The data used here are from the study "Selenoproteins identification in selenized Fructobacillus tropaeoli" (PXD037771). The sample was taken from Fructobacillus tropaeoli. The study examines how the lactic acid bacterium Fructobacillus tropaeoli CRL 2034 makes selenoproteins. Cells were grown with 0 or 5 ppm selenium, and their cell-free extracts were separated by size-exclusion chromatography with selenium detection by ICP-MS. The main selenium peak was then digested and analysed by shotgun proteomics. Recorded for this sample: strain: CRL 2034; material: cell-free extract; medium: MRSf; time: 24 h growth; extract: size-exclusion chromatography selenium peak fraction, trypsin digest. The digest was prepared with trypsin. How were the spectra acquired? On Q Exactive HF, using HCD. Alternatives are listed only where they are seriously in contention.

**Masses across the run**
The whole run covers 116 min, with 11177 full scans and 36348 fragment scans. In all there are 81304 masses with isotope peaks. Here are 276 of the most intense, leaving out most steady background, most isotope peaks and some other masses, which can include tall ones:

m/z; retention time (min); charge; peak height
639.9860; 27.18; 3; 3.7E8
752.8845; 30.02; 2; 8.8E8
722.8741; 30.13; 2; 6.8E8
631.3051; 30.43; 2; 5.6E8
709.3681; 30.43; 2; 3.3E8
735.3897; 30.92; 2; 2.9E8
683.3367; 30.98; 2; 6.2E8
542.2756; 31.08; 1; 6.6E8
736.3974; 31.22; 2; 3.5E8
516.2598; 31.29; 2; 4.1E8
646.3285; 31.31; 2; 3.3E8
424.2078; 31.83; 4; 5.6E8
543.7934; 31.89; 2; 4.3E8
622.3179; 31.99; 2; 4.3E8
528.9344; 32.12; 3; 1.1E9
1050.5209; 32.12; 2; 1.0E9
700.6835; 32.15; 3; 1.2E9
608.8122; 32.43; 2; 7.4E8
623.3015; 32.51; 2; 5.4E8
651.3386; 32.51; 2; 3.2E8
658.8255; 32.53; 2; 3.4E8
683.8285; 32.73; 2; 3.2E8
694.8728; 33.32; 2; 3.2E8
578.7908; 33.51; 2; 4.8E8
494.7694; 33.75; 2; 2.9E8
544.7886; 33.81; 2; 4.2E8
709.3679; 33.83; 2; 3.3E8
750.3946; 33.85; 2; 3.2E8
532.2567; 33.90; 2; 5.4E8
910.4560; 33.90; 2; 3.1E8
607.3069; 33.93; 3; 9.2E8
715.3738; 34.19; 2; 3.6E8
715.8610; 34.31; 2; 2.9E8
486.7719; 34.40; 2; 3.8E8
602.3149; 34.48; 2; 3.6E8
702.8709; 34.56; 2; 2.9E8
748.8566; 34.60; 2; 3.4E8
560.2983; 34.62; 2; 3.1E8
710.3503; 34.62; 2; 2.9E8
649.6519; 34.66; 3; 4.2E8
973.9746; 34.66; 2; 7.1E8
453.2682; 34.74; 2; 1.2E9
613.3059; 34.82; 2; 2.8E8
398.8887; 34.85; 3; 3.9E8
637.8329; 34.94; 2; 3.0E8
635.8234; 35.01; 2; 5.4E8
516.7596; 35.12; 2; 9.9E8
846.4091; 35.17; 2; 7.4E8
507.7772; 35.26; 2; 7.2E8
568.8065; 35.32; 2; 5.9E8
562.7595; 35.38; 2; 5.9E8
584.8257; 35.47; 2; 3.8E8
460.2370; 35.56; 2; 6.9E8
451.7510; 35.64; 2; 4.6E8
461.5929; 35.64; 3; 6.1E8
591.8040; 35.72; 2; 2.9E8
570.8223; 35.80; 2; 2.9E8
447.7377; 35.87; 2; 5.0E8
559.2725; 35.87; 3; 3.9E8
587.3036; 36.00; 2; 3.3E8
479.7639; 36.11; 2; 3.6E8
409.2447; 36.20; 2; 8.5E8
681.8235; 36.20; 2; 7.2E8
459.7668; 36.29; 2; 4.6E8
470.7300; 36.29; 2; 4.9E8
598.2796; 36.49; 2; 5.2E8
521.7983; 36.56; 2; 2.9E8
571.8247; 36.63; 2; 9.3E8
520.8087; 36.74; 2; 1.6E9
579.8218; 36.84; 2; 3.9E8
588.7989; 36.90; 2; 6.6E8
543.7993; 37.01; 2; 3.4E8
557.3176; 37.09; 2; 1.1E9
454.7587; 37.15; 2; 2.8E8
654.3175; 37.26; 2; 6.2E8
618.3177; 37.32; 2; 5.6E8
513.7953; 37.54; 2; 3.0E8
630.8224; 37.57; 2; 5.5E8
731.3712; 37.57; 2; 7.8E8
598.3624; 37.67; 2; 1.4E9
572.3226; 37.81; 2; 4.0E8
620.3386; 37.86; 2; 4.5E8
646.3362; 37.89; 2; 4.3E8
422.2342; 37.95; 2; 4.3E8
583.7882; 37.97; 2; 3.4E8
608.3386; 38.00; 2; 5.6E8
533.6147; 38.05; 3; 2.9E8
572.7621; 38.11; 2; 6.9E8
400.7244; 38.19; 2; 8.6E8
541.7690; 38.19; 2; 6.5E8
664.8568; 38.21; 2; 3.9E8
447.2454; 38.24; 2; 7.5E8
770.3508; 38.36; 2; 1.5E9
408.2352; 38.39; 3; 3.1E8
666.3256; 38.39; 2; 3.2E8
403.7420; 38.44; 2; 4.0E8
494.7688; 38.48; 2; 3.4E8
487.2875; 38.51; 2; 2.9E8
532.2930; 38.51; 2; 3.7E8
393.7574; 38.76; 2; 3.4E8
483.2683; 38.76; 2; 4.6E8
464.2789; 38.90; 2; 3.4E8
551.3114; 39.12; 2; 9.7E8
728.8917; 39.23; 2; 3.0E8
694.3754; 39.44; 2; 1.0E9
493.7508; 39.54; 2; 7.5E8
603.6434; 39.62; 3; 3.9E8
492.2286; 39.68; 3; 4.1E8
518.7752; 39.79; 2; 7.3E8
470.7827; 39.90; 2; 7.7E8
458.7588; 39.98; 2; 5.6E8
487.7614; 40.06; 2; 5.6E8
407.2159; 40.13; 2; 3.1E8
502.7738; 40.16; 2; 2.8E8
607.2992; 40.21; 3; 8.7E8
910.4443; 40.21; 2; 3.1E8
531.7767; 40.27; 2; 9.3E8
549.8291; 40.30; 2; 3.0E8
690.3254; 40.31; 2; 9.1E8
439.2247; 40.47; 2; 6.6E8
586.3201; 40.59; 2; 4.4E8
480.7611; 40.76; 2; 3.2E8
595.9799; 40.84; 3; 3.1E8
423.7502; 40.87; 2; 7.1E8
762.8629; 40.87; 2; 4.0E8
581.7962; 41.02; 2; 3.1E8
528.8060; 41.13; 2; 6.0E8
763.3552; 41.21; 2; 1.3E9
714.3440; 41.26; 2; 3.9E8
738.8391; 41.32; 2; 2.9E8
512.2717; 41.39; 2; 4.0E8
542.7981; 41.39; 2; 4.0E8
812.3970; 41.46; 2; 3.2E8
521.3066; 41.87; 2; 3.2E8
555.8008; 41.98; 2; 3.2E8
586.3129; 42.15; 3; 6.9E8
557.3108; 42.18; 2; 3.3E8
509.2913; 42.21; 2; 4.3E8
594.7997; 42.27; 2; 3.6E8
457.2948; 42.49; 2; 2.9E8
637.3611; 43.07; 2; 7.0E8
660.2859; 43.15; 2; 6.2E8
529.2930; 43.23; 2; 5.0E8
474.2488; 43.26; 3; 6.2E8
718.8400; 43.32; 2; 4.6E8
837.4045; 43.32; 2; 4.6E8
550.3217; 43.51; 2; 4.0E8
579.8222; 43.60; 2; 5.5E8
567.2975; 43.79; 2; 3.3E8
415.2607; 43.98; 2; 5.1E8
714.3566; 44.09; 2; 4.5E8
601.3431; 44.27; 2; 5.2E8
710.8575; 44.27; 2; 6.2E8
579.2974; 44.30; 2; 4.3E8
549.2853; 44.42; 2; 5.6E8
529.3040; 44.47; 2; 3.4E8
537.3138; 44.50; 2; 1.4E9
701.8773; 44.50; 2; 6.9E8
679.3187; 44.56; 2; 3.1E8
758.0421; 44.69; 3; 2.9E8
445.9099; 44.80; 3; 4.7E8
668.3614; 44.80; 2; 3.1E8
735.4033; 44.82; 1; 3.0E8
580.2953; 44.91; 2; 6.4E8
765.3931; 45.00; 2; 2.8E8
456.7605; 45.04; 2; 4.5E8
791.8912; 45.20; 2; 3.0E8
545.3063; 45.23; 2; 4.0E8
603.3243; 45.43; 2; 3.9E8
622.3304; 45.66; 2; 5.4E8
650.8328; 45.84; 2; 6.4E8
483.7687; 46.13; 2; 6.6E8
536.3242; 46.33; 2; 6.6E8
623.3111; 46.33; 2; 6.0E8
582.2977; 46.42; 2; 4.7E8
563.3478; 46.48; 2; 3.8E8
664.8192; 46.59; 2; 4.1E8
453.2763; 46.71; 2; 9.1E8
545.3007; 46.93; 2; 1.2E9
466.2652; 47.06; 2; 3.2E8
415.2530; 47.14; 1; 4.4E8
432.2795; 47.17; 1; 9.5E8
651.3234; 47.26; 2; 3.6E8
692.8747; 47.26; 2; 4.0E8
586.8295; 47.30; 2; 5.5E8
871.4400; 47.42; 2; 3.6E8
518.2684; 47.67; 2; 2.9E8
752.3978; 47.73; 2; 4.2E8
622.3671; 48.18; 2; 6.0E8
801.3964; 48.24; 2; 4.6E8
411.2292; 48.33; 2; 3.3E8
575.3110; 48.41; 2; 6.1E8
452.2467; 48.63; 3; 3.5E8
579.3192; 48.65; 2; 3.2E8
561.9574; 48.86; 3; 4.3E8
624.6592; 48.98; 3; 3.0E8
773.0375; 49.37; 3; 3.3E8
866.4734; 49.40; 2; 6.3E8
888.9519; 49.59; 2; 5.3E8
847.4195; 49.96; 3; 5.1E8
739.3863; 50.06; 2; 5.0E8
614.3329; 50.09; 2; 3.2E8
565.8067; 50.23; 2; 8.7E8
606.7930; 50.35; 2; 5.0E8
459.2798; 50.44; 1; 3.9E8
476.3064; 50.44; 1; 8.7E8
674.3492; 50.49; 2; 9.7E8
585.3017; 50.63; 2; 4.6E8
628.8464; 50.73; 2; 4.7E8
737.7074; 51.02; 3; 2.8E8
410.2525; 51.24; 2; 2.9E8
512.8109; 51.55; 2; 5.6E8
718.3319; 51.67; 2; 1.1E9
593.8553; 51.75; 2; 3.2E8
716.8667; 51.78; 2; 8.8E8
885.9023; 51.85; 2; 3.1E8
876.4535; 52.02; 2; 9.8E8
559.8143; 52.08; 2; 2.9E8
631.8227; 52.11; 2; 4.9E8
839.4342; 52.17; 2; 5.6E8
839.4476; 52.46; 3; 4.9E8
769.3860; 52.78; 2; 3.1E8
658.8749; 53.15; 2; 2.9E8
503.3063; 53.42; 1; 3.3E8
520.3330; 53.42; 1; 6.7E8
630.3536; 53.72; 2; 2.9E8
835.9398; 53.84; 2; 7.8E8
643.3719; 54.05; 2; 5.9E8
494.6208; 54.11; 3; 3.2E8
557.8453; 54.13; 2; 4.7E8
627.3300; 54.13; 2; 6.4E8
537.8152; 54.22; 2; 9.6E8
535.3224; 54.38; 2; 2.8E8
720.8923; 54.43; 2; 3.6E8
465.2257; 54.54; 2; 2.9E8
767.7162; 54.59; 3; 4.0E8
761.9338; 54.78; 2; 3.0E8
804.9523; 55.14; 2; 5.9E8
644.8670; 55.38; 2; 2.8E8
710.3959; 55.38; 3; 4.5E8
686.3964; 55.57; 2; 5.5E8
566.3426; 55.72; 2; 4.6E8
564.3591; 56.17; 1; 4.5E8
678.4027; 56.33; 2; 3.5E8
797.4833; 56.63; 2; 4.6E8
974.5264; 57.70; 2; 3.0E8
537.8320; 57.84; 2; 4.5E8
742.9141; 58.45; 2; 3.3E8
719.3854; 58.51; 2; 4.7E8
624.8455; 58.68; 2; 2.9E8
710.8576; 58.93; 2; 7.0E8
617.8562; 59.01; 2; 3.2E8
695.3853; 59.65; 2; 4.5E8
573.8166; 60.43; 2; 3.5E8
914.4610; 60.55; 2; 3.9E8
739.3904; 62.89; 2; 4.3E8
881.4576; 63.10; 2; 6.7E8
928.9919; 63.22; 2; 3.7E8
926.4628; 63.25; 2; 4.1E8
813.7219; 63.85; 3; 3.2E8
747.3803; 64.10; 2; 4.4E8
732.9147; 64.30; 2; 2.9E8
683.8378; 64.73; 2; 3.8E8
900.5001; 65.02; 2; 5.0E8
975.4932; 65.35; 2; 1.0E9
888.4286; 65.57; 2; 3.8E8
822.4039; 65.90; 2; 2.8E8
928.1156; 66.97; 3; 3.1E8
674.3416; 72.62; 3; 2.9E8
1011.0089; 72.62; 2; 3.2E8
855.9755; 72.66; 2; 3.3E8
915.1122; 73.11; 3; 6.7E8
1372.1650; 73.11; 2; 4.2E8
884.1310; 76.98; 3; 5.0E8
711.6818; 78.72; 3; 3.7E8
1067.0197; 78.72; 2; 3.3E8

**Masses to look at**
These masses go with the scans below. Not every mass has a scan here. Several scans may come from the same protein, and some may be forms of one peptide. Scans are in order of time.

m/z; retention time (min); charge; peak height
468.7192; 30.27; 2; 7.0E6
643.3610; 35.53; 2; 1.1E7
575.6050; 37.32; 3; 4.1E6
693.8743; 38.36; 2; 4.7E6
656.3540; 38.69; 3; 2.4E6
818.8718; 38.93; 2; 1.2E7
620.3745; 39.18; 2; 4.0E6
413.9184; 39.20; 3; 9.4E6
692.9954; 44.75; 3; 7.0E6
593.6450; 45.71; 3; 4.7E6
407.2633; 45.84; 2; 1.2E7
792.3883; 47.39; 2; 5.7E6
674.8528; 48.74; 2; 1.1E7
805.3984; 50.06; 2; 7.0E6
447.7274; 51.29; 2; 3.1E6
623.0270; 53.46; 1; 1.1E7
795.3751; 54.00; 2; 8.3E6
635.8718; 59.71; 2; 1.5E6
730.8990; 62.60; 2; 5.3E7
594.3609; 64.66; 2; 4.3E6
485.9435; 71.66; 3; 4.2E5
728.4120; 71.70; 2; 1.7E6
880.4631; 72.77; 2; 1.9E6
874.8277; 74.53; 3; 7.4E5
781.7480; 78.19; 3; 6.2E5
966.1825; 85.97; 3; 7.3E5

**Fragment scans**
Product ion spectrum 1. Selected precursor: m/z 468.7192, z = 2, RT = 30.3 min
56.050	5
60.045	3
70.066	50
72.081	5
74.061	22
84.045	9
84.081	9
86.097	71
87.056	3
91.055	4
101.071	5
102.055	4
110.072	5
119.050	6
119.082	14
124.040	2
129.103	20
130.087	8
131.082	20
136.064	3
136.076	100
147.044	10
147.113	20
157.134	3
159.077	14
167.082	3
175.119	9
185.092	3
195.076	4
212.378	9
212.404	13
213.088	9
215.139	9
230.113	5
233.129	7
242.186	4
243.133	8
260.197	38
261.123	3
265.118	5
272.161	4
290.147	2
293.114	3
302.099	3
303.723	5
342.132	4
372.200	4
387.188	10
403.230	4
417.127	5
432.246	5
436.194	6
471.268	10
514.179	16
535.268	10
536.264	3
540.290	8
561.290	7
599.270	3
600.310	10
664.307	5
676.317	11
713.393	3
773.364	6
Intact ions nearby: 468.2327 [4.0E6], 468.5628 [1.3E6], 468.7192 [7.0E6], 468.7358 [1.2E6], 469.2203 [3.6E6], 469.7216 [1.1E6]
Call: YPDEGDLK (secure)
From: Tetratricopeptide (TPR) repeat (TPR) (R53137_KAKDMLNK_00649, A0ABM9MSR5)
Identified fragments:
mz,ion
70.066,imm. P
84.045,imm. E-H2O
84.081,imm. K-NH3
86.097,imm. L/I
102.055,imm. E
129.103,y1-H2O
130.087,y1-NH3
136.076,imm. Y
147.113,y1
185.092,int. PD-CO
213.088,int. PD
233.129,a2
242.186,y2-H2O
260.197,y2
261.123,b2
302.099,int. DEG
342.132,int. PDE
387.188,y7 2+
417.127,int. DEGD
432.246,y4
514.179,int. PDEGD
561.290,y5
676.317,y6
773.364,y7
Probably mixed in: SALEVNM(+15.99)R, charge 2, m/z 468.23; its peaks: b2 159.077, y1 175.119, b3 272.161, y3 436.194, y4 535.268, y5 664.307

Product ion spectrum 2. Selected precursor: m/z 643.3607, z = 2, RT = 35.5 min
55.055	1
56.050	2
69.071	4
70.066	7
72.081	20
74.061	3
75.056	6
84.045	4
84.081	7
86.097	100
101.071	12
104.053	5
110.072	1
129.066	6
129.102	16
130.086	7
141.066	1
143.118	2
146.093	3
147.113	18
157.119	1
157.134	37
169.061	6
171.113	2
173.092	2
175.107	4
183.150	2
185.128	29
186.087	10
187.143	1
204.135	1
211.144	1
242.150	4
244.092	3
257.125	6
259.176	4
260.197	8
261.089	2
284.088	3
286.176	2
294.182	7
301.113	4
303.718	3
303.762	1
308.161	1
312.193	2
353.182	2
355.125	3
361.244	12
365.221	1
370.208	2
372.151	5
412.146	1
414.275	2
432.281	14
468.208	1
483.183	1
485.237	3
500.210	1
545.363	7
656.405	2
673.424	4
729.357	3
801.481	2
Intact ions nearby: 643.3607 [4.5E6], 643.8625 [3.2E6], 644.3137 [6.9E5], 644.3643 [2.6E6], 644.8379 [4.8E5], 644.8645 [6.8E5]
Call: IAGQDQQLATIK (secure)
From: Contains AAA domain (YhaN) (R53137_KAKDMLNK_00577, A0ABN9YP55)
Identified fragments:
mz,ion
74.061,imm. T
84.045,imm. Q-NH3
84.081,imm. K-NH3
86.097,imm. L/I
101.071,imm. Q
129.066,int. AG
129.102,y1-H2O
130.086,y1-NH3
147.113,y1
157.134,a2
173.092,int. AT
185.128,b2
186.087,int. GQ
242.150,b3
244.092,int. QD
257.125,int. QQ
260.197,y2
286.176,int. LAT
301.113,int. GQD
353.182,b4-NH3
361.244,y3
370.208,b4
372.151,int. QDQ
414.275,y4-H2O
432.281,y4
468.208,b5-NH3
485.237,b5
500.210,int. QDQQ
545.363,y5
673.424,y6
801.481,y7

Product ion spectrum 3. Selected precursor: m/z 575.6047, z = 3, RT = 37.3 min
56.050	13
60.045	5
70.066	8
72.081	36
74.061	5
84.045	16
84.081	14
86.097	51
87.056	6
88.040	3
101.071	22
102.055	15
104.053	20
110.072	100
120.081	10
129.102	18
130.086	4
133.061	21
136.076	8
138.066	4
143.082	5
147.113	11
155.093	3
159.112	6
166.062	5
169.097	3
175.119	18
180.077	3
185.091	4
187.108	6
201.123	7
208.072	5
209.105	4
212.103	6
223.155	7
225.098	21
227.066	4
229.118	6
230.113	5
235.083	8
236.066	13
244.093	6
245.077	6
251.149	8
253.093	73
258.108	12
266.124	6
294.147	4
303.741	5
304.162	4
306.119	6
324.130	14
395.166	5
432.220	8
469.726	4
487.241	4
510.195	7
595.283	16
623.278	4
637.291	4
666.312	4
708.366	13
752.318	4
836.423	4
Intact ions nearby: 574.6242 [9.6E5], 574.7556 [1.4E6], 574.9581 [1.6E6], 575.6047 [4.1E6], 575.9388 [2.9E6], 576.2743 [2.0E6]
Call: DHAADLEHQLYQER (secure)
From: Contains AAA domain (YhaN) (R53137_KAKDMLNK_00577, A0ABN9YP55)
Identified fragments:
mz,ion
84.045,imm. E-H2O
86.097,imm. L/I
88.040,a1
101.071,imm. Q
102.055,imm. E
110.072,imm. H
136.076,imm. Y
143.082,int. AA
175.119,y1
201.123,int. DL-CO
209.105,int. HA
225.098,a2
229.118,int. DL
230.113,int. QE-CO
235.083,b2-H2O
253.093,b2
258.108,int. QE
266.124,int. HQ
304.162,y2
306.119,b3-H2O
324.130,b3
395.166,b4
432.220,y3
487.241,y7 2+
510.195,b5
595.283,y4
623.278,b6
708.366,y5
752.318,b7
836.423,y6

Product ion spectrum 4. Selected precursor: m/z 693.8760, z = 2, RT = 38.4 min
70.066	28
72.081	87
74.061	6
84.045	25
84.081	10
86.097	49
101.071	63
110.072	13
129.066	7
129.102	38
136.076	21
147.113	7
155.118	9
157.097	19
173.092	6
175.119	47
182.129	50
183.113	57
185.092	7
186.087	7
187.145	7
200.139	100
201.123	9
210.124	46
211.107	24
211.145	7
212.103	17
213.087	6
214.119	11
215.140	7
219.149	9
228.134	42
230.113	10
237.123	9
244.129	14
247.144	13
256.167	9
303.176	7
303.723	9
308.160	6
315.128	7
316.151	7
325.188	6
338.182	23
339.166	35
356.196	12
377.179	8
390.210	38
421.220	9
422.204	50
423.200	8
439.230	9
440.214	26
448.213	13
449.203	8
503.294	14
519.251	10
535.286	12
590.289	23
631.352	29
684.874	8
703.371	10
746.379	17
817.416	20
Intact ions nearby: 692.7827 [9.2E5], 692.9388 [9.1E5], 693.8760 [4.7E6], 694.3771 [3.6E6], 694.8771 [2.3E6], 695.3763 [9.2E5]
Call: QVQTLADQISQR (probable)
From: Contains AAA domain (YhaN) (R53137_KAKDMLNK_00577, A0ABN9YP55)
Identified fragments:
mz,ion
72.081,imm. V
74.061,imm. T
84.045,imm. Q-NH3
86.097,imm. L/I
101.071,a1
175.119,y1
183.113,int. IS-H2O
187.145,int. TL-CO
200.139,a2
201.123,int. IS
210.124,b2-H2O
211.107,b2-NH3
212.103,int. QT-H2O
215.140,int. TL
228.134,b2
230.113,int. QT
303.176,y2
315.128,int. ADQ
338.182,b3-H2O
339.166,b3-NH3
356.196,b3
390.210,y3
439.230,b4-H2O
440.214,b4-NH3
503.294,y4
631.352,y5
746.379,y6
817.416,y7

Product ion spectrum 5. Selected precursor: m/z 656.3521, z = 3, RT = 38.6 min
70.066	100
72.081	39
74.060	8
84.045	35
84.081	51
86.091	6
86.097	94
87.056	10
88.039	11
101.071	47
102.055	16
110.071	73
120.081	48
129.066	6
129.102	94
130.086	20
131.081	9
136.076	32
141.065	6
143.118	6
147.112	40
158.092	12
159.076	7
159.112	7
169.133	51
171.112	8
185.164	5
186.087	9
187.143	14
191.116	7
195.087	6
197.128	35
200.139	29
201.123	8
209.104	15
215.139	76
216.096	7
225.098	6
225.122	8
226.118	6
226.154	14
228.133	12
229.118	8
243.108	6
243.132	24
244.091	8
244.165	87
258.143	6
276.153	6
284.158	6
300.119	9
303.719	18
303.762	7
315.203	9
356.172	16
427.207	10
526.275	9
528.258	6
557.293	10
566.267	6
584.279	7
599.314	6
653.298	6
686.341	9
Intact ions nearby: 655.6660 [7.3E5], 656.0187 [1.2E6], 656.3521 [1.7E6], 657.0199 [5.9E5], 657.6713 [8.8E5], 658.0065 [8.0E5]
Call: ELFGHSVKPVSVENQAPK selected as M+1 (favoured)
From: Superfamily II DNA and RNA helicase (SrmB) (R53137_KAKDMLNK_01296, A0ABM9MZA0), if the peptide is right
Identified fragments:
mz,ion
70.066,imm. P
72.081,imm. V
74.060,y1 2+
84.045,imm. E-H2O
84.081,imm. K-NH3
86.097,imm. L/I
87.056,imm. N
101.071,imm. Q
102.055,a1
110.071,imm. H
120.081,imm. F
129.102,y1-H2O
130.086,y1-NH3
147.112,y1
169.133,int. PV-CO
195.087,int. GH
197.128,int. PV
201.123,int. VE-CO
215.139,a2
216.096,int. EN-CO
225.098,int. HS
225.122,b2-H2O
226.154,y2-H2O
229.118,int. VE
243.108,int. NQ
243.132,b2
244.091,int. EN
244.165,y2
284.158,int. PVS
315.203,y3
526.275,y10-NH3 2+
557.293,y5
566.267,b5-H2O
584.279,b5
653.298,b6-H2O
686.341,y6

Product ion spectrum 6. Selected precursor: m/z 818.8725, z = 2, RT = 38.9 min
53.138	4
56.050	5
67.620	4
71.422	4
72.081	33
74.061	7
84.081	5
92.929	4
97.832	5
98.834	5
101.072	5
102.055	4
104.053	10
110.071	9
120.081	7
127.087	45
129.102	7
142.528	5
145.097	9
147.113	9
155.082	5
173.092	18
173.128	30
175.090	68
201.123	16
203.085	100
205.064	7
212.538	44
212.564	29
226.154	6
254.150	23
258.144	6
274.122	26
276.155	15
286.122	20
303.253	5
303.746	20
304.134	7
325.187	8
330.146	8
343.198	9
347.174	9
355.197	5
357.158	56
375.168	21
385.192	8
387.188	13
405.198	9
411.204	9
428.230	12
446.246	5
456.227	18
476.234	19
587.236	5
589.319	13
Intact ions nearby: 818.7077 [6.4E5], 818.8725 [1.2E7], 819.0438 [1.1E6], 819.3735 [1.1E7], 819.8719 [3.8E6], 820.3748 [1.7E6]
Call: AMATVTDDGADLAEEK (secure)
From: Superfamily II DNA and RNA helicase (SrmB) (R53137_KAKDMLNK_01296, A0ABM9MZA0)
Identified fragments:
mz,ion
72.081,imm. V
74.061,imm. T
84.081,imm. K-NH3
102.055,imm. E
104.053,imm. M
129.102,y1-H2O
145.097,int. AT-CO
147.113,y1
155.082,int. AT-H2O
173.092,int. AT
173.128,int. TV-CO
175.090,a2
201.123,int. TV
203.085,b2
258.144,y2-H2O
274.122,b3
276.155,y2
286.122,int. MAT-H2O
304.134,int. MAT
347.174,a4
357.158,b4-H2O
375.168,b4
387.188,y3-H2O
405.198,y3
456.227,b5-H2O
476.234,y4
589.319,y5

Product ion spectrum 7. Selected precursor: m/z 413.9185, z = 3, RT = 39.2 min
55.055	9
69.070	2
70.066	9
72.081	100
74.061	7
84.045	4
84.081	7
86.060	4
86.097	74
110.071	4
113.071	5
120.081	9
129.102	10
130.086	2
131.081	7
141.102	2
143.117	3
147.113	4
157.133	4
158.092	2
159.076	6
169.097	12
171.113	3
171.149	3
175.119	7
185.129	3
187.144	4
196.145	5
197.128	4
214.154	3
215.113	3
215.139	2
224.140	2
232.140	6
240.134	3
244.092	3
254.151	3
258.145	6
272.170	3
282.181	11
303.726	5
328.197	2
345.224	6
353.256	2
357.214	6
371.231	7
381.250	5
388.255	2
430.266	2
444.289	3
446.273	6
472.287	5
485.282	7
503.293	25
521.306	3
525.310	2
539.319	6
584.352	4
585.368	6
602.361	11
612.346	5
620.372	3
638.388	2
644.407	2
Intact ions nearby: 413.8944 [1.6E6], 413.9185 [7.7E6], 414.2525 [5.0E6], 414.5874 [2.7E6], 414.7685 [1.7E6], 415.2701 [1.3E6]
Call: EKPAIVVGTLGR (secure)
From: Superfamily II DNA and RNA helicase (SrmB) (R53137_KAKDMLNK_01296, A0ABM9MZA0)
Identified fragments:
mz,ion
70.066,imm. P
72.081,imm. V
74.061,imm. T
84.045,imm. E-H2O
84.081,imm. K-NH3
86.097,imm. L/I
131.081,int. GT-CO
143.117,int. LG-CO
157.133,int. AI-CO
158.092,y1-NH3
159.076,int. GT
169.097,b3-H2O 2+
171.113,int. LG
175.119,y1
185.129,int. AI
187.144,int. TL-CO
197.128,int. TL-H2O
215.113,y2-NH3
215.139,int. TL
232.140,y2
240.134,b2-H2O
258.145,b2
282.181,int. PAI
328.197,y3-NH3
345.224,y3
357.214,int. VVGT
371.231,int. VGTL
381.250,int. PAIV
446.273,y4
485.282,y5-H2O
503.293,y5
521.306,b5-H2O
539.319,b5
584.352,y6-H2O
602.361,y6
620.372,b6-H2O
638.388,b6

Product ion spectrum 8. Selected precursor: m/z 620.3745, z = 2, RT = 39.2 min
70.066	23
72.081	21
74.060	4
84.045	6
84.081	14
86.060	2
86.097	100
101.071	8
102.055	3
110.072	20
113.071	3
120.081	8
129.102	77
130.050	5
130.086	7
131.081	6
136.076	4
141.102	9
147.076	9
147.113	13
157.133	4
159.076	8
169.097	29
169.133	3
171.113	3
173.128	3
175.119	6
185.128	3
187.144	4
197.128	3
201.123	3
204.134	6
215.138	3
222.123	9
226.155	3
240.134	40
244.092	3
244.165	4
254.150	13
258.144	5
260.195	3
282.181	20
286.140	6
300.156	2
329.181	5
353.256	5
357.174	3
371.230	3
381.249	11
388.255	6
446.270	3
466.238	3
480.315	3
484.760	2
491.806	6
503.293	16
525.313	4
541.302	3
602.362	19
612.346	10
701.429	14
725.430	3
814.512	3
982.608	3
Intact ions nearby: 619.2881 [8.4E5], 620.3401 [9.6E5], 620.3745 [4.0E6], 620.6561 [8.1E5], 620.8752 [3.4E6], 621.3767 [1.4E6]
Same neutral mass as scan 7, at another charge and at about the same time. Recurring here: scan 7's b2, y1, y4, y5 and y6.
Call: EKPAIVVGTLGR (secure)
From: Superfamily II DNA and RNA helicase (SrmB) (R53137_KAKDMLNK_01296, A0ABM9MZA0)
Identified fragments:
mz,ion
70.066,imm. P
72.081,imm. V
74.060,imm. T
84.045,imm. E-H2O
84.081,imm. K-NH3
86.097,imm. L/I
102.055,a1
131.081,int. GT-CO
141.102,int. PA-CO
157.133,int. AI-CO
159.076,int. GT
169.097,int. PA
171.113,int. LG
175.119,y1
185.128,int. AI
187.144,int. TL-CO
197.128,int. TL-H2O
215.138,int. TL
226.155,int. KP
240.134,b2-H2O
258.144,b2
282.181,int. PAI
329.181,int. GTLG
371.230,int. VGTL
381.249,int. PAIV
446.270,y4
480.315,int. PAIVV
491.806,y10 2+
503.293,y5
602.362,y6
701.429,y7
814.512,y8
982.608,y10

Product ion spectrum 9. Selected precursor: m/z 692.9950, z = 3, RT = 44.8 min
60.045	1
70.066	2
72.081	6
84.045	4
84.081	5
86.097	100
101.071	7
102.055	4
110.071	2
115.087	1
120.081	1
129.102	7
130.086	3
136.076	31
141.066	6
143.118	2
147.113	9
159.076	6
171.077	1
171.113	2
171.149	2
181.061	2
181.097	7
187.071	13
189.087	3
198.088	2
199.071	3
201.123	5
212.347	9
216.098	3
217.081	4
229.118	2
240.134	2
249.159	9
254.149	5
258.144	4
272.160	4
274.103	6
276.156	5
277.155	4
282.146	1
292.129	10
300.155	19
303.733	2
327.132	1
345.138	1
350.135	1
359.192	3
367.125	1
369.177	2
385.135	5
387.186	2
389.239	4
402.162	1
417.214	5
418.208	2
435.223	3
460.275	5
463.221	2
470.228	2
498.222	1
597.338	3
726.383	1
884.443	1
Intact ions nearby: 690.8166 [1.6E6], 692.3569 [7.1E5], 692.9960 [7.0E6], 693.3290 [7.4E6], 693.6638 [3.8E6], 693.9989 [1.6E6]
Call: ADLYQSEGLSESAEHALEK (secure)
From: Tetratricopeptide (TPR) repeat (TPR) (R53137_KAKDMLNK_00649, A0ABM9MSR5)
Identified fragments:
mz,ion
60.045,imm. S
84.045,imm. E-H2O
84.081,imm. K-NH3
86.097,imm. L/I
101.071,imm. Q
102.055,imm. E
110.071,imm. H
129.102,y1-H2O
130.086,y1-NH3
136.076,imm. Y
143.118,int. GL-CO
147.113,y1
159.076,a2
171.113,int. GL
187.071,b2
189.087,int. SE-CO
198.088,int. QS-H2O
199.071,int. SE-H2O
201.123,int. LS
216.098,int. QS
217.081,int. SE
229.118,int. DL
249.159,int. LY-CO
258.144,y2-H2O
272.160,a3
274.103,int. SEG
276.156,y2
277.155,int. LY
282.146,b3-H2O
292.129,int. YQ
300.155,b3
327.132,int. QSE-H2O
345.138,int. QSE
387.186,int. SEGL
389.239,y3
402.162,int. QSEG
435.223,a4
460.275,y4
463.221,b4
597.338,y5
726.383,y6
884.443,y8

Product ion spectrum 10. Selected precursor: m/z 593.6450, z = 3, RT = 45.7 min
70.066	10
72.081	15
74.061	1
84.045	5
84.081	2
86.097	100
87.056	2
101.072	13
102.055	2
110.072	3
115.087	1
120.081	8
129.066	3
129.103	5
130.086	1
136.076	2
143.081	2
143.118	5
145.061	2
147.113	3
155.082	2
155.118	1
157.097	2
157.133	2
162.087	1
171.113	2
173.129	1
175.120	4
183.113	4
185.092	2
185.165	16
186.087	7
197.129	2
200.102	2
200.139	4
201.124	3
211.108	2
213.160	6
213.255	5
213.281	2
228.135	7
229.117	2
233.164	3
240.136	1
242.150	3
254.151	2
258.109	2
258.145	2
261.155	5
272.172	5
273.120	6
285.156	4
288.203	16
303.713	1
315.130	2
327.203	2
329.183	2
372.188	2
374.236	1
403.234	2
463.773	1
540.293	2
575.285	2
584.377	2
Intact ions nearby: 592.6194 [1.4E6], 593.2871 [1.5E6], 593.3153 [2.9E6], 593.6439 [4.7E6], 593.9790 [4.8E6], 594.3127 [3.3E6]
Call: AGLSGQVLNLGNDHDIR (probable)
From: Superfamily II DNA and RNA helicase (SrmB) (R53137_KAKDMLNK_01296, A0ABM9MZA0)
Identified fragments:
mz,ion
72.081,imm. V
84.045,imm. Q-NH3
86.097,imm. L/I
87.056,imm. N
101.072,a2
110.072,imm. H
129.066,b2
143.118,int. GL-CO
145.061,int. SG
171.113,int. GL
173.129,int. LS-CO
175.120,y1
183.113,int. LS-H2O
185.165,int. VL-CO
186.087,int. GQ
200.139,int. QV-CO
201.124,int. LS
213.160,int. VL
228.135,int. QV
229.117,int. DI
240.136,int. GLS-H2O
242.150,b3
258.145,int. GLS
273.120,int. SGQ
285.156,int. GQV
288.203,y2
327.203,int. VLN
329.183,b4
372.188,int. SGQV
403.234,y3
540.293,y4
575.285,y10-NH3 2+

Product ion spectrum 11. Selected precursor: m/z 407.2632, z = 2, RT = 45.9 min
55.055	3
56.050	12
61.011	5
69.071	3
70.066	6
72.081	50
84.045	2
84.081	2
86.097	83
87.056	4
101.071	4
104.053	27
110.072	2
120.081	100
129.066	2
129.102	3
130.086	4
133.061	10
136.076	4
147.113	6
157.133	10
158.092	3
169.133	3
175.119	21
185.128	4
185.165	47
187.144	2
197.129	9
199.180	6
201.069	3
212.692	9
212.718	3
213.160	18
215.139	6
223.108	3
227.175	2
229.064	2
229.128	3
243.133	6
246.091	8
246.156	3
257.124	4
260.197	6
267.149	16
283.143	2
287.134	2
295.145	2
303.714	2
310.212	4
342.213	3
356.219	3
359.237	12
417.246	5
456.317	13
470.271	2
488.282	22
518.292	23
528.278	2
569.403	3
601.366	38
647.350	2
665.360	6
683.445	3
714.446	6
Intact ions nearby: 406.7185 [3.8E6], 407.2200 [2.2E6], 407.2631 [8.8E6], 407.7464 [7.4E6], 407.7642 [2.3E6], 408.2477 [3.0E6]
Call: VLIELAR (secure)
From: Superfamily II DNA and RNA helicase (SrmB) (R53137_KAKDMLNK_01296, A0ABM9MZA0)
Identified fragments:
mz,ion
72.081,imm. V
84.045,imm. E-H2O
86.097,imm. L/I
157.133,int. LA-CO
158.092,y1-NH3
175.119,y1
185.128,int. LA
185.165,a2
199.180,int. LI-CO
213.160,b2
215.139,int. IE-CO
227.175,int. LI
229.128,y2-NH3
243.133,int. IE
246.156,y2
342.213,y3-NH3
356.219,int. LIE
359.237,y3
470.271,y4-H2O
488.282,y4
601.366,y5
714.446,y6

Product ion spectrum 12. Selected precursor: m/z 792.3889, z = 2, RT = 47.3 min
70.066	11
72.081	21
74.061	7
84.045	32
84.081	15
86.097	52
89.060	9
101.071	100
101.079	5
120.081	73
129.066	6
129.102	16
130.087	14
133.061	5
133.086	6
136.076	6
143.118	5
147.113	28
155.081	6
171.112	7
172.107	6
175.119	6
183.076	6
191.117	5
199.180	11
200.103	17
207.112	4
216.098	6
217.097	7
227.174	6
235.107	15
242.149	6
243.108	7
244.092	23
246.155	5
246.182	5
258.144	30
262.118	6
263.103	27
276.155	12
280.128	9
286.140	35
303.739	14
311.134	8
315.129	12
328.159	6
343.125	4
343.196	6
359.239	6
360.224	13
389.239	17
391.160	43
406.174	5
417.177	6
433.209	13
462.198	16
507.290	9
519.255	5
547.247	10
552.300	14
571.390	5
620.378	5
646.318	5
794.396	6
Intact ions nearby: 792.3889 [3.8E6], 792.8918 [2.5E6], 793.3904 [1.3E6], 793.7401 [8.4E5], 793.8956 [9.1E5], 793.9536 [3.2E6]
Call: FDQAQSLNQYLEK (secure)
From: Contains AAA domain (YhaN) (R53137_KAKDMLNK_00577, A0ABN9YP55)
Identified fragments:
mz,ion
84.045,imm. E-H2O
84.081,imm. K-NH3
86.097,imm. L/I
101.071,imm. Q
120.081,imm. F
129.102,y1-H2O
130.087,y1-NH3
136.076,imm. Y
147.113,y1
235.107,a2
258.144,y2-H2O
263.103,b2
276.155,y2
315.129,int. DQA
328.159,int. QAQ
389.239,y3
391.160,b3
406.174,int. NQY
462.198,b4
519.255,int. LNQY
552.300,y4
794.396,y6

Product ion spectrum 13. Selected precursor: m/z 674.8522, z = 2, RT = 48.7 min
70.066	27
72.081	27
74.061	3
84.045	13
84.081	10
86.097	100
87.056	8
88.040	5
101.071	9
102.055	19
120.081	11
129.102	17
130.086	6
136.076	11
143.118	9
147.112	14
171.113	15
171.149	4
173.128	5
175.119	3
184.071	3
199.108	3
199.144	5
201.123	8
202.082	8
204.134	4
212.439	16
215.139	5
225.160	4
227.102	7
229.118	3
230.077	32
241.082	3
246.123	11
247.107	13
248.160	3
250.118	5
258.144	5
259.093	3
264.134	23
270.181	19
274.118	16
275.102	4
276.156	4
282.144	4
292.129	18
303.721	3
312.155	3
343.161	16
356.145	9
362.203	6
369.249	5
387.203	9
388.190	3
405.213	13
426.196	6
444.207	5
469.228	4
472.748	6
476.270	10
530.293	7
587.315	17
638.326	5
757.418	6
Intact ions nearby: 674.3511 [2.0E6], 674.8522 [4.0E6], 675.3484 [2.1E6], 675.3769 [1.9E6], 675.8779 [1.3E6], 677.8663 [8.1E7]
Call: QYLPEEISLEK (secure)
From: Superfamily II DNA and RNA helicase (SrmB) (R53137_KAKDMLNK_01296, A0ABM9MZA0)
Identified fragments:
mz,ion
70.066,imm. P
84.045,imm. E-H2O
84.081,imm. K-NH3
86.097,imm. L/I
101.071,a1
102.055,imm. E
129.102,y1-H2O
130.086,y1-NH3
136.076,imm. Y
147.112,y1
173.128,int. IS-CO
199.108,int. PE-CO
201.123,int. IS
227.102,int. PE
241.082,int. EE-H2O
258.144,y2-H2O
259.093,int. EE
264.134,a2
274.118,b2-H2O
275.102,b2-NH3
276.156,y2
292.129,b2
356.145,int. PEE
387.203,b3-H2O
388.190,b3-NH3
405.213,b3
469.228,int. LPEE
472.748,y8 2+
476.270,y4

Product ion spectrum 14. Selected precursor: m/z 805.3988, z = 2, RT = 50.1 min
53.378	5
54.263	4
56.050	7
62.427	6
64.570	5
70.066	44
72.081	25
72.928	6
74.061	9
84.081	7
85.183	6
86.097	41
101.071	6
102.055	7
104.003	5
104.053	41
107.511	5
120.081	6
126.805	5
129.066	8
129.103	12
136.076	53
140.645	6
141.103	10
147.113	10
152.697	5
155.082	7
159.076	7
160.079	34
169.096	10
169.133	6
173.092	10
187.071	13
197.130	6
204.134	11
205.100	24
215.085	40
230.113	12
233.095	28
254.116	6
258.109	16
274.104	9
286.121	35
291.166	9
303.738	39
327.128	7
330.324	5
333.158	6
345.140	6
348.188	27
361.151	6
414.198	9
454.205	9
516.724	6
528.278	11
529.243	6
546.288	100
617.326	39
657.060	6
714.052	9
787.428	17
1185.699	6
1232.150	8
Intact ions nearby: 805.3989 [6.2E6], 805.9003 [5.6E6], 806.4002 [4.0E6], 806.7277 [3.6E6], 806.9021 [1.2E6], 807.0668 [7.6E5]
Call: MTAGESVFGLAPTGSGK (secure)
From: Superfamily II DNA and RNA helicase (SrmB) (R53137_KAKDMLNK_01296, A0ABM9MZA0)
Identified fragments:
mz,ion
70.066,imm. P
72.081,imm. V
74.061,imm. T
84.081,imm. K-NH3
86.097,imm. L/I
101.071,int. AG-CO
102.055,imm. E
104.053,imm. M
120.081,imm. F
129.066,int. AG
129.103,y1-H2O
141.103,int. AP-CO
147.113,y1
155.082,int. TA-H2O
159.076,int. TG
169.096,int. AP
173.092,int. TA
187.071,int. GE
204.134,y2
205.100,a2
215.085,b2-H2O
230.113,int. TAG
233.095,b2
258.109,int. AGE
274.104,int. GES
286.121,b3-H2O
291.166,y3
333.158,a4
345.140,int. AGES
348.188,y4
361.151,b4
528.278,y6-H2O
546.288,y6
617.326,y7
787.428,y9

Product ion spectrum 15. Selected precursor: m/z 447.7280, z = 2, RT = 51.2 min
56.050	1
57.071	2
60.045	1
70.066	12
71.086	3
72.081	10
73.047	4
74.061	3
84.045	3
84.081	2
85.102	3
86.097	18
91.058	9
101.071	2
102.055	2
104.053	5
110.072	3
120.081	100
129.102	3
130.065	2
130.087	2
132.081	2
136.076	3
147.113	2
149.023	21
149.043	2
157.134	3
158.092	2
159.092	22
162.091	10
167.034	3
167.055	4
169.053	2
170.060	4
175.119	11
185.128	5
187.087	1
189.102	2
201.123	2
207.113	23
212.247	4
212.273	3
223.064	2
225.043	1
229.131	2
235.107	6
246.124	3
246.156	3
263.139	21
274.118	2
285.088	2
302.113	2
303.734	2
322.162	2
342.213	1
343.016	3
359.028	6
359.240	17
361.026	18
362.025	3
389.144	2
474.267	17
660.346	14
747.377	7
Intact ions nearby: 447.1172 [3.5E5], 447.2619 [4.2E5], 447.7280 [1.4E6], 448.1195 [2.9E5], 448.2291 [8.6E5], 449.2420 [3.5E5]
Call: FSWDLAR (secure)
From: Tetratricopeptide (TPR) repeat (TPR) (R53137_KAKDMLNK_00649, A0ABM9MSR5)
Identified fragments:
mz,ion
60.045,imm. S
86.097,imm. L/I
120.081,imm. F
157.134,int. LA-CO
158.092,y1-NH3
159.092,imm. W
175.119,y1
185.128,int. LA
207.113,a2
229.131,y2-NH3
235.107,b2
246.124,int. SW-CO
246.156,y2
274.118,int. SW
302.113,int. WD
322.162,y5-NH3 2+
342.213,y3-NH3
359.240,y3
389.144,int. SWD
474.267,y4
660.346,y5
747.377,y6

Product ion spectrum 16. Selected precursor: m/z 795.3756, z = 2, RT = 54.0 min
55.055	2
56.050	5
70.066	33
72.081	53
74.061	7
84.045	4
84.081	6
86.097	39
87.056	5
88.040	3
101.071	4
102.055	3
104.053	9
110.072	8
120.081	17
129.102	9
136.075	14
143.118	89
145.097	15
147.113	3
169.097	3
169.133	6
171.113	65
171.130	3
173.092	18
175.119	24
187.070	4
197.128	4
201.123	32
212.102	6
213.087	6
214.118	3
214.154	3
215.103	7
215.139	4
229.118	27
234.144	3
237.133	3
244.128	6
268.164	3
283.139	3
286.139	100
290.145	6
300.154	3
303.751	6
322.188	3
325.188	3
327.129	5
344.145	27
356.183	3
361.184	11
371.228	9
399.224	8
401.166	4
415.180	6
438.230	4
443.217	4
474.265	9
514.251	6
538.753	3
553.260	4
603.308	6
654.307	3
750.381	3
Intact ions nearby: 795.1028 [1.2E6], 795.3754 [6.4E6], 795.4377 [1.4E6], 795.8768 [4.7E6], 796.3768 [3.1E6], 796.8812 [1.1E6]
Call: AVDLDPDNFELADR (secure)
From: Tetratricopeptide (TPR) repeat (TPR) (R53137_KAKDMLNK_00649, A0ABM9MSR5)
Identified fragments:
mz,ion
70.066,imm. P
72.081,imm. V
84.045,imm. E-H2O
86.097,imm. L/I
87.056,imm. N
88.040,imm. D
102.055,imm. E
120.081,imm. F
143.118,a2
171.113,b2
175.119,y1
187.070,int. AD
201.123,int. DL-CO
213.087,int. DP
215.103,int. VD
229.118,int. DL
286.139,b3
290.145,y2
300.154,int. LAD
327.129,int. PDN
344.145,int. DLD
361.184,y3
371.228,a4
399.224,b4
443.217,int. VDLD
474.265,y4
514.251,b5
538.753,y9 2+
603.308,y5
750.381,y6

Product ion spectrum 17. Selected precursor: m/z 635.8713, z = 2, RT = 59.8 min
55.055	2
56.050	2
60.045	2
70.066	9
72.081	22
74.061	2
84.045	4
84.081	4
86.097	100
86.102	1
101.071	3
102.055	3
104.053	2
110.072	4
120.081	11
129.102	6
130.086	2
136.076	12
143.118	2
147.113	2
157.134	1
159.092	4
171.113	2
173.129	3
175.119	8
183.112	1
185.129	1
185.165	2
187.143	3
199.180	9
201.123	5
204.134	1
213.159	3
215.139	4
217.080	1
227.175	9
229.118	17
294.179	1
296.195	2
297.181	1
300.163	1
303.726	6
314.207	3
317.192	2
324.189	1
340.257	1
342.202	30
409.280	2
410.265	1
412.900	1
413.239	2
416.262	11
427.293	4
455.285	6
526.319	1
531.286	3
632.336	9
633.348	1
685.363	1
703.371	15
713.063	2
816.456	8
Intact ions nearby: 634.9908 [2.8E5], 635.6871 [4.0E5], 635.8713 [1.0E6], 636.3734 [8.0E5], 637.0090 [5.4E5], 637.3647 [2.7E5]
Call: LDLLLATDVAAR (secure)
From: Superfamily II DNA and RNA helicase (SrmB) (R53137_KAKDMLNK_01296, A0ABM9MZA0)
Identified fragments:
mz,ion
72.081,imm. V
74.061,imm. T
86.097,imm. L/I
143.118,int. VA-CO
157.134,int. LA-CO
171.113,int. VA
175.119,y1
185.129,int. LA
199.180,int. LL-CO
201.123,a2
217.080,int. TD
227.175,int. LL
229.118,b2
300.163,y3-NH3
314.207,a3
317.192,y3
324.189,b3-H2O
340.257,int. LLL
342.202,b3
416.262,y4
427.293,a4
455.285,b4
531.286,y5
632.336,y6
685.363,y7-H2O
703.371,y7
816.456,y8

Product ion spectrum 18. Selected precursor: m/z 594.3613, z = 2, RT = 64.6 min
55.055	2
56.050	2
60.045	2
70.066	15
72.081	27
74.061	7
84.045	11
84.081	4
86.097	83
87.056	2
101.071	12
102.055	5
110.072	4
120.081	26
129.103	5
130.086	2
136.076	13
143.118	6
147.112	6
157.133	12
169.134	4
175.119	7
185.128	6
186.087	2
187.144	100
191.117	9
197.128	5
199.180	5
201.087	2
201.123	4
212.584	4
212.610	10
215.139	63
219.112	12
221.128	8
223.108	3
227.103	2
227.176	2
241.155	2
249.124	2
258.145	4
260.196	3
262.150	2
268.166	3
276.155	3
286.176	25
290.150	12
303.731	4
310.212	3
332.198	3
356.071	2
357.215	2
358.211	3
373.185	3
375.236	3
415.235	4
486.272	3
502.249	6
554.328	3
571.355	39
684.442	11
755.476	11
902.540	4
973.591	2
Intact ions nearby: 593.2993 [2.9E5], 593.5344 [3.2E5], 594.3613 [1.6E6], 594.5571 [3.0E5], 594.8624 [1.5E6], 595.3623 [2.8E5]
Call: TLAFALPVLSR (secure)
From: Superfamily II DNA and RNA helicase (SrmB) (R53137_KAKDMLNK_01296, A0ABM9MZA0)
Identified fragments:
mz,ion
60.045,imm. S
70.066,imm. P
72.081,imm. V
74.061,a1
86.097,imm. L/I
120.081,imm. F
157.133,int. LA-CO
175.119,y1
185.128,int. LA
187.144,a2
191.117,int. AF-CO
197.128,b2-H2O
201.123,int. LS
215.139,b2
219.112,int. AF
262.150,y2
268.166,b3-H2O
286.176,b3
290.150,int. AFA
310.212,int. LPV
332.198,int. LAF
358.211,y3-NH3
375.236,y3
415.235,b4-H2O
486.272,b5-H2O
554.328,y5-NH3
571.355,y5
684.442,y6
755.476,y7
902.540,y8
973.591,y9

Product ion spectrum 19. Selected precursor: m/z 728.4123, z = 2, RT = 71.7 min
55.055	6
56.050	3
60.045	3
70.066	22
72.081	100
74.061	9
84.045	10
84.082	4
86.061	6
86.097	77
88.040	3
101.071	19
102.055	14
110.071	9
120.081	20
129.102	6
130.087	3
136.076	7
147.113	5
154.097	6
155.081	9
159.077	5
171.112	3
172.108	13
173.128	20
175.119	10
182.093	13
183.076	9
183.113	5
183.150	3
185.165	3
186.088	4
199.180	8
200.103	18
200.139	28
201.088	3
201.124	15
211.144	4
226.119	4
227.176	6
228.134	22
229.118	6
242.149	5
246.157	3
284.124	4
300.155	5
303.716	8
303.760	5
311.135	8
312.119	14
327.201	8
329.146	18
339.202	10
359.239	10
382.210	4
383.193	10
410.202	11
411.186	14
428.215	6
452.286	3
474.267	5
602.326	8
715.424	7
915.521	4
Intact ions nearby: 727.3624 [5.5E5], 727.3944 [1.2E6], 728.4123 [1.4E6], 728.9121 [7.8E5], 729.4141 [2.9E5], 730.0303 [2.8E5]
Call: QAEVLSLLQDLAR (secure)
From: Contains AAA domain (YhaN) (R53137_KAKDMLNK_00577, A0ABN9YP55)
Identified fragments:
mz,ion
60.045,imm. S
72.081,imm. V
84.045,imm. E-H2O
86.097,imm. L/I
88.040,imm. D
101.071,a1
102.055,imm. E
172.108,a2
173.128,int. LS-CO
175.119,y1
182.093,b2-H2O
183.076,b2-NH3
183.113,int. LS-H2O
199.180,int. LL-CO
200.103,b2
201.088,int. AE
201.124,int. LS
227.176,int. LL
229.118,int. EV
242.149,int. LQ
246.157,y2
300.155,int. AEV
311.135,b3-H2O
312.119,b3-NH3
329.146,b3
359.239,y3
410.202,b4-H2O
411.186,b4-NH3
428.215,b4
474.267,y4
602.326,y5
915.521,y8

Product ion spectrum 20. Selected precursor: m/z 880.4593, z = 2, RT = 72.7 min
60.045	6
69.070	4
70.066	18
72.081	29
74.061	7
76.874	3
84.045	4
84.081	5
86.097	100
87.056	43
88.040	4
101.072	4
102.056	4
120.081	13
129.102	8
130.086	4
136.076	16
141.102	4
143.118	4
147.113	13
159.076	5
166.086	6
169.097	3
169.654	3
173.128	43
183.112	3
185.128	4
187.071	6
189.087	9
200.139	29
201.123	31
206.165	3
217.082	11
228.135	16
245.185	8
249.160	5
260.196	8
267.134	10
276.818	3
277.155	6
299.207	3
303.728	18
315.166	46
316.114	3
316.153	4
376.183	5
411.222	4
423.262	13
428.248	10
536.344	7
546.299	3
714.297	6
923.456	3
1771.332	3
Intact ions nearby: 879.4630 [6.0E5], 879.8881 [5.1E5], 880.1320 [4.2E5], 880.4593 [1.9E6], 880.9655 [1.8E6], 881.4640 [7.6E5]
Call: unknown

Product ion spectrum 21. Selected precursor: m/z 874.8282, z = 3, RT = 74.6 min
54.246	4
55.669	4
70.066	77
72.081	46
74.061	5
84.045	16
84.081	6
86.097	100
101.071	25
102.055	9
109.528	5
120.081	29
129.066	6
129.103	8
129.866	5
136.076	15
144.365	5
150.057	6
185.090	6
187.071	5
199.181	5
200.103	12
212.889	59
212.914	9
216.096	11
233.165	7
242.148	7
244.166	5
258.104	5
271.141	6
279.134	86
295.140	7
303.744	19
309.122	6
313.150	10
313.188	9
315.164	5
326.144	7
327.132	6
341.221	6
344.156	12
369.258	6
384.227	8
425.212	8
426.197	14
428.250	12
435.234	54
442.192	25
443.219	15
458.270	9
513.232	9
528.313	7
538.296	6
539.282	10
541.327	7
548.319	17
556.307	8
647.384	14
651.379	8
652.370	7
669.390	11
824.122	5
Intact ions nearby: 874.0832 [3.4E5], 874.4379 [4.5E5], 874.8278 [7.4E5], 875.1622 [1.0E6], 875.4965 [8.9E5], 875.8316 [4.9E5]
Call: QSQVLILAPSQELGAQLAQVIRPY (probable)
From: Superfamily II DNA and RNA helicase (SrmB) (R53137_KAKDMLNK_01296, A0ABM9MZA0)
Identified fragments:
mz,ion
70.066,imm. P
72.081,imm. V
84.045,imm. E-H2O
86.097,imm. L/I
101.071,a1
102.055,imm. E
129.066,int. GA
136.076,imm. Y
185.090,int. PS
200.103,int. AQ
216.096,b2
242.148,int. QL
279.134,y2
295.140,int. PSQ-H2O
313.150,int. PSQ
313.188,int. AQL
315.164,int. SQV
326.144,b3-H2O
327.132,b3-NH3
344.156,b3
369.258,int. VIR
425.212,b4-H2O
426.197,b4-NH3
428.250,int. SQVL
435.234,y3
442.192,int. PSQE
443.219,b4
528.313,a5
538.296,b5-H2O
539.282,b5-NH3
548.319,y4
556.307,b5
647.384,y5
651.379,b6-H2O
652.370,b6-NH3
669.390,b6

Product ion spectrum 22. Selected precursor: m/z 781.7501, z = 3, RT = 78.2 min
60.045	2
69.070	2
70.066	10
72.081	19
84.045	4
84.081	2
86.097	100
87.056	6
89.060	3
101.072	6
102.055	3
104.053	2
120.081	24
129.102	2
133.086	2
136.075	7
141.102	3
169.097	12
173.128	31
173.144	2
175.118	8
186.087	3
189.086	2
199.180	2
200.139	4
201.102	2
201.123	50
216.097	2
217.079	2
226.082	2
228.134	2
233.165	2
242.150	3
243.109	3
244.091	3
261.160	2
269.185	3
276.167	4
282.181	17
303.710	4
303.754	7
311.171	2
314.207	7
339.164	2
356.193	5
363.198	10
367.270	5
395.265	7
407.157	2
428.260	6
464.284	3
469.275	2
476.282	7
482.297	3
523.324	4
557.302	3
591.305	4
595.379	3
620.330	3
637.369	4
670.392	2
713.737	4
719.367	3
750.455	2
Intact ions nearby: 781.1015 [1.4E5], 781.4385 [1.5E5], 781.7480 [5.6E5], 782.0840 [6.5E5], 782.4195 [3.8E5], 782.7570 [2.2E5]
Call: SLLPALIQNIFNGQDQDLSTR (secure)
From: Contains AAA domain (YhaN) (R53137_KAKDMLNK_00577, A0ABN9YP55)
Identified fragments:
mz,ion
60.045,a1
70.066,imm. P
84.045,imm. Q-NH3
86.097,imm. L/I
87.056,imm. N
101.072,imm. Q
120.081,imm. F
141.102,int. PA-CO
169.097,int. PA
173.128,a2
175.118,y1
186.087,int. GQ
189.086,int. ST
200.139,int. NI-CO
201.123,b2
216.097,int. QD-CO
228.134,int. NI
233.165,int. IF-CO
242.150,int. IQ
243.109,int. QN
244.091,int. QD
261.160,int. IF
276.167,y2
282.181,int. LPA
314.207,b3
356.193,int. IQN
363.198,y3
395.265,int. LLPA
464.284,b5-H2O
469.275,int. LIQN
476.282,y4
482.297,b5
523.324,int. PALIQ
591.305,y5
595.379,b6
637.369,int. PALIQN
719.367,y6

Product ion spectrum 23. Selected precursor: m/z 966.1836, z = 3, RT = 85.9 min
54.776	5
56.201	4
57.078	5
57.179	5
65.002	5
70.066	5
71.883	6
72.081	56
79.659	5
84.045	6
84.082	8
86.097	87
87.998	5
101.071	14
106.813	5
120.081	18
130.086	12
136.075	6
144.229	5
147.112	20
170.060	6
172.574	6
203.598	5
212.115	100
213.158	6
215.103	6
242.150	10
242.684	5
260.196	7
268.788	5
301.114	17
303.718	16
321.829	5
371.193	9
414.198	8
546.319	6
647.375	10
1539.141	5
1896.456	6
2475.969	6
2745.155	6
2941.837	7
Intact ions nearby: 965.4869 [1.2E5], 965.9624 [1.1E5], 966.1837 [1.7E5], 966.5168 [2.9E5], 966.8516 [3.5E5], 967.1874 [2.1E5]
Call: DGQLANLNQAEIVAVLQELTETSQALK (uncertain)
From: Contains AAA domain (YhaN) (R53137_KAKDMLNK_00577, A0ABN9YP55), if the peptide is right
Identified fragments:
mz,ion
72.081,imm. V
84.045,imm. E-H2O
84.082,imm. K-NH3
86.097,imm. L/I
101.071,imm. Q
130.086,y1-NH3
147.112,y1
213.158,int. IV
242.150,int. QL
260.196,y2
301.114,b3
371.193,int. LQE
414.198,b4
546.319,y5
647.375,y6

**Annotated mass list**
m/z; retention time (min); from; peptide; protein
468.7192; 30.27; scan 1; YPDEGDLK; Tetratricopeptide (TPR) repeat (TPR) (A0ABM9MSR5)
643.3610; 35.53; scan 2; IAGQDQQLATIK; Contains AAA domain (YhaN) (A0ABN9YP55)
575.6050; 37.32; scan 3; DHAADLEHQLYQER; Contains AAA domain (YhaN) (A0ABN9YP55)
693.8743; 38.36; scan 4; QVQTLADQISQR; Contains AAA domain (YhaN) (A0ABN9YP55)
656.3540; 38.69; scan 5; ELFGHSVKPVSVENQAPK selected as M+1 (uncertain); Superfamily II DNA and RNA helicase (SrmB) (A0ABM9MZA0), if the peptide is right
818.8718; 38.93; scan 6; AMATVTDDGADLAEEK; Superfamily II DNA and RNA helicase (SrmB) (A0ABM9MZA0)
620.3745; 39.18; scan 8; EKPAIVVGTLGR; Superfamily II DNA and RNA helicase (SrmB) (A0ABM9MZA0)
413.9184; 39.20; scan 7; EKPAIVVGTLGR; Superfamily II DNA and RNA helicase (SrmB) (A0ABM9MZA0)
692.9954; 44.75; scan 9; ADLYQSEGLSESAEHALEK; Tetratricopeptide (TPR) repeat (TPR) (A0ABM9MSR5)
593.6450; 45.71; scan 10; AGLSGQVLNLGNDHDIR; Superfamily II DNA and RNA helicase (SrmB) (A0ABM9MZA0)
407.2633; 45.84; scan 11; VLIELAR; Superfamily II DNA and RNA helicase (SrmB) (A0ABM9MZA0)
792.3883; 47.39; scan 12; FDQAQSLNQYLEK; Contains AAA domain (YhaN) (A0ABN9YP55)
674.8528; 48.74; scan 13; QYLPEEISLEK; Superfamily II DNA and RNA helicase (SrmB) (A0ABM9MZA0)
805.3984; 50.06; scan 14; MTAGESVFGLAPTGSGK; Superfamily II DNA and RNA helicase (SrmB) (A0ABM9MZA0)
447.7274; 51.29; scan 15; FSWDLAR; Tetratricopeptide (TPR) repeat (TPR) (A0ABM9MSR5)
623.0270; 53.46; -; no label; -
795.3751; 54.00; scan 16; AVDLDPDNFELADR; Tetratricopeptide (TPR) repeat (TPR) (A0ABM9MSR5)
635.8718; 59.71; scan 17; LDLLLATDVAAR; Superfamily II DNA and RNA helicase (SrmB) (A0ABM9MZA0)
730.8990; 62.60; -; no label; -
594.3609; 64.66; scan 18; TLAFALPVLSR; Superfamily II DNA and RNA helicase (SrmB) (A0ABM9MZA0)
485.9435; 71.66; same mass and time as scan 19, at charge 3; QAEVLSLLQDLAR; Contains AAA domain (YhaN) (A0ABN9YP55)
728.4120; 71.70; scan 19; QAEVLSLLQDLAR; Contains AAA domain (YhaN) (A0ABN9YP55)
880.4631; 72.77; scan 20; no label; -
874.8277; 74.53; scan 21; QSQVLILAPSQELGAQLAQVIRPY; Superfamily II DNA and RNA helicase (SrmB) (A0ABM9MZA0)
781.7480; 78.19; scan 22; SLLPALIQNIFNGQDQDLSTR; Contains AAA domain (YhaN) (A0ABN9YP55)
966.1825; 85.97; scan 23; DGQLANLNQAEIVAVLQELTETSQALK (uncertain); Contains AAA domain (YhaN) (A0ABN9YP55), if the peptide is right

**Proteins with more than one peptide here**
- Scans 1, 9, 15 and 16: 4 peptides of Tetratricopeptide (TPR) repeat (TPR) (R53137_KAKDMLNK_00649, A0ABM9MSR5). These scans cover residues 55-62, 100-118, 335-341 and 393-406 of its 413 residues.
- Scans 2, 3, 4, 12, 19 and 22: 6 peptides of Contains AAA domain (YhaN) (R53137_KAKDMLNK_00577, A0ABN9YP55). These scans cover residues 198-210, 221-232, 457-468, 517-530, 659-679 and 763-775 of its 801 residues. Scan 23 may belong here too.
- Scans 6, 7, 8, 10, 11, 13, 14, 17, 18 and 21: 9 peptides of Superfamily II DNA and RNA helicase (SrmB) (R53137_KAKDMLNK_01296, A0ABM9MZA0). These scans cover residues 28-55, 62-85, 112-123, 221-227, 281-292, 324-340, 344-354 and 373-388 of its 456 residues. Scan 5 may belong here too.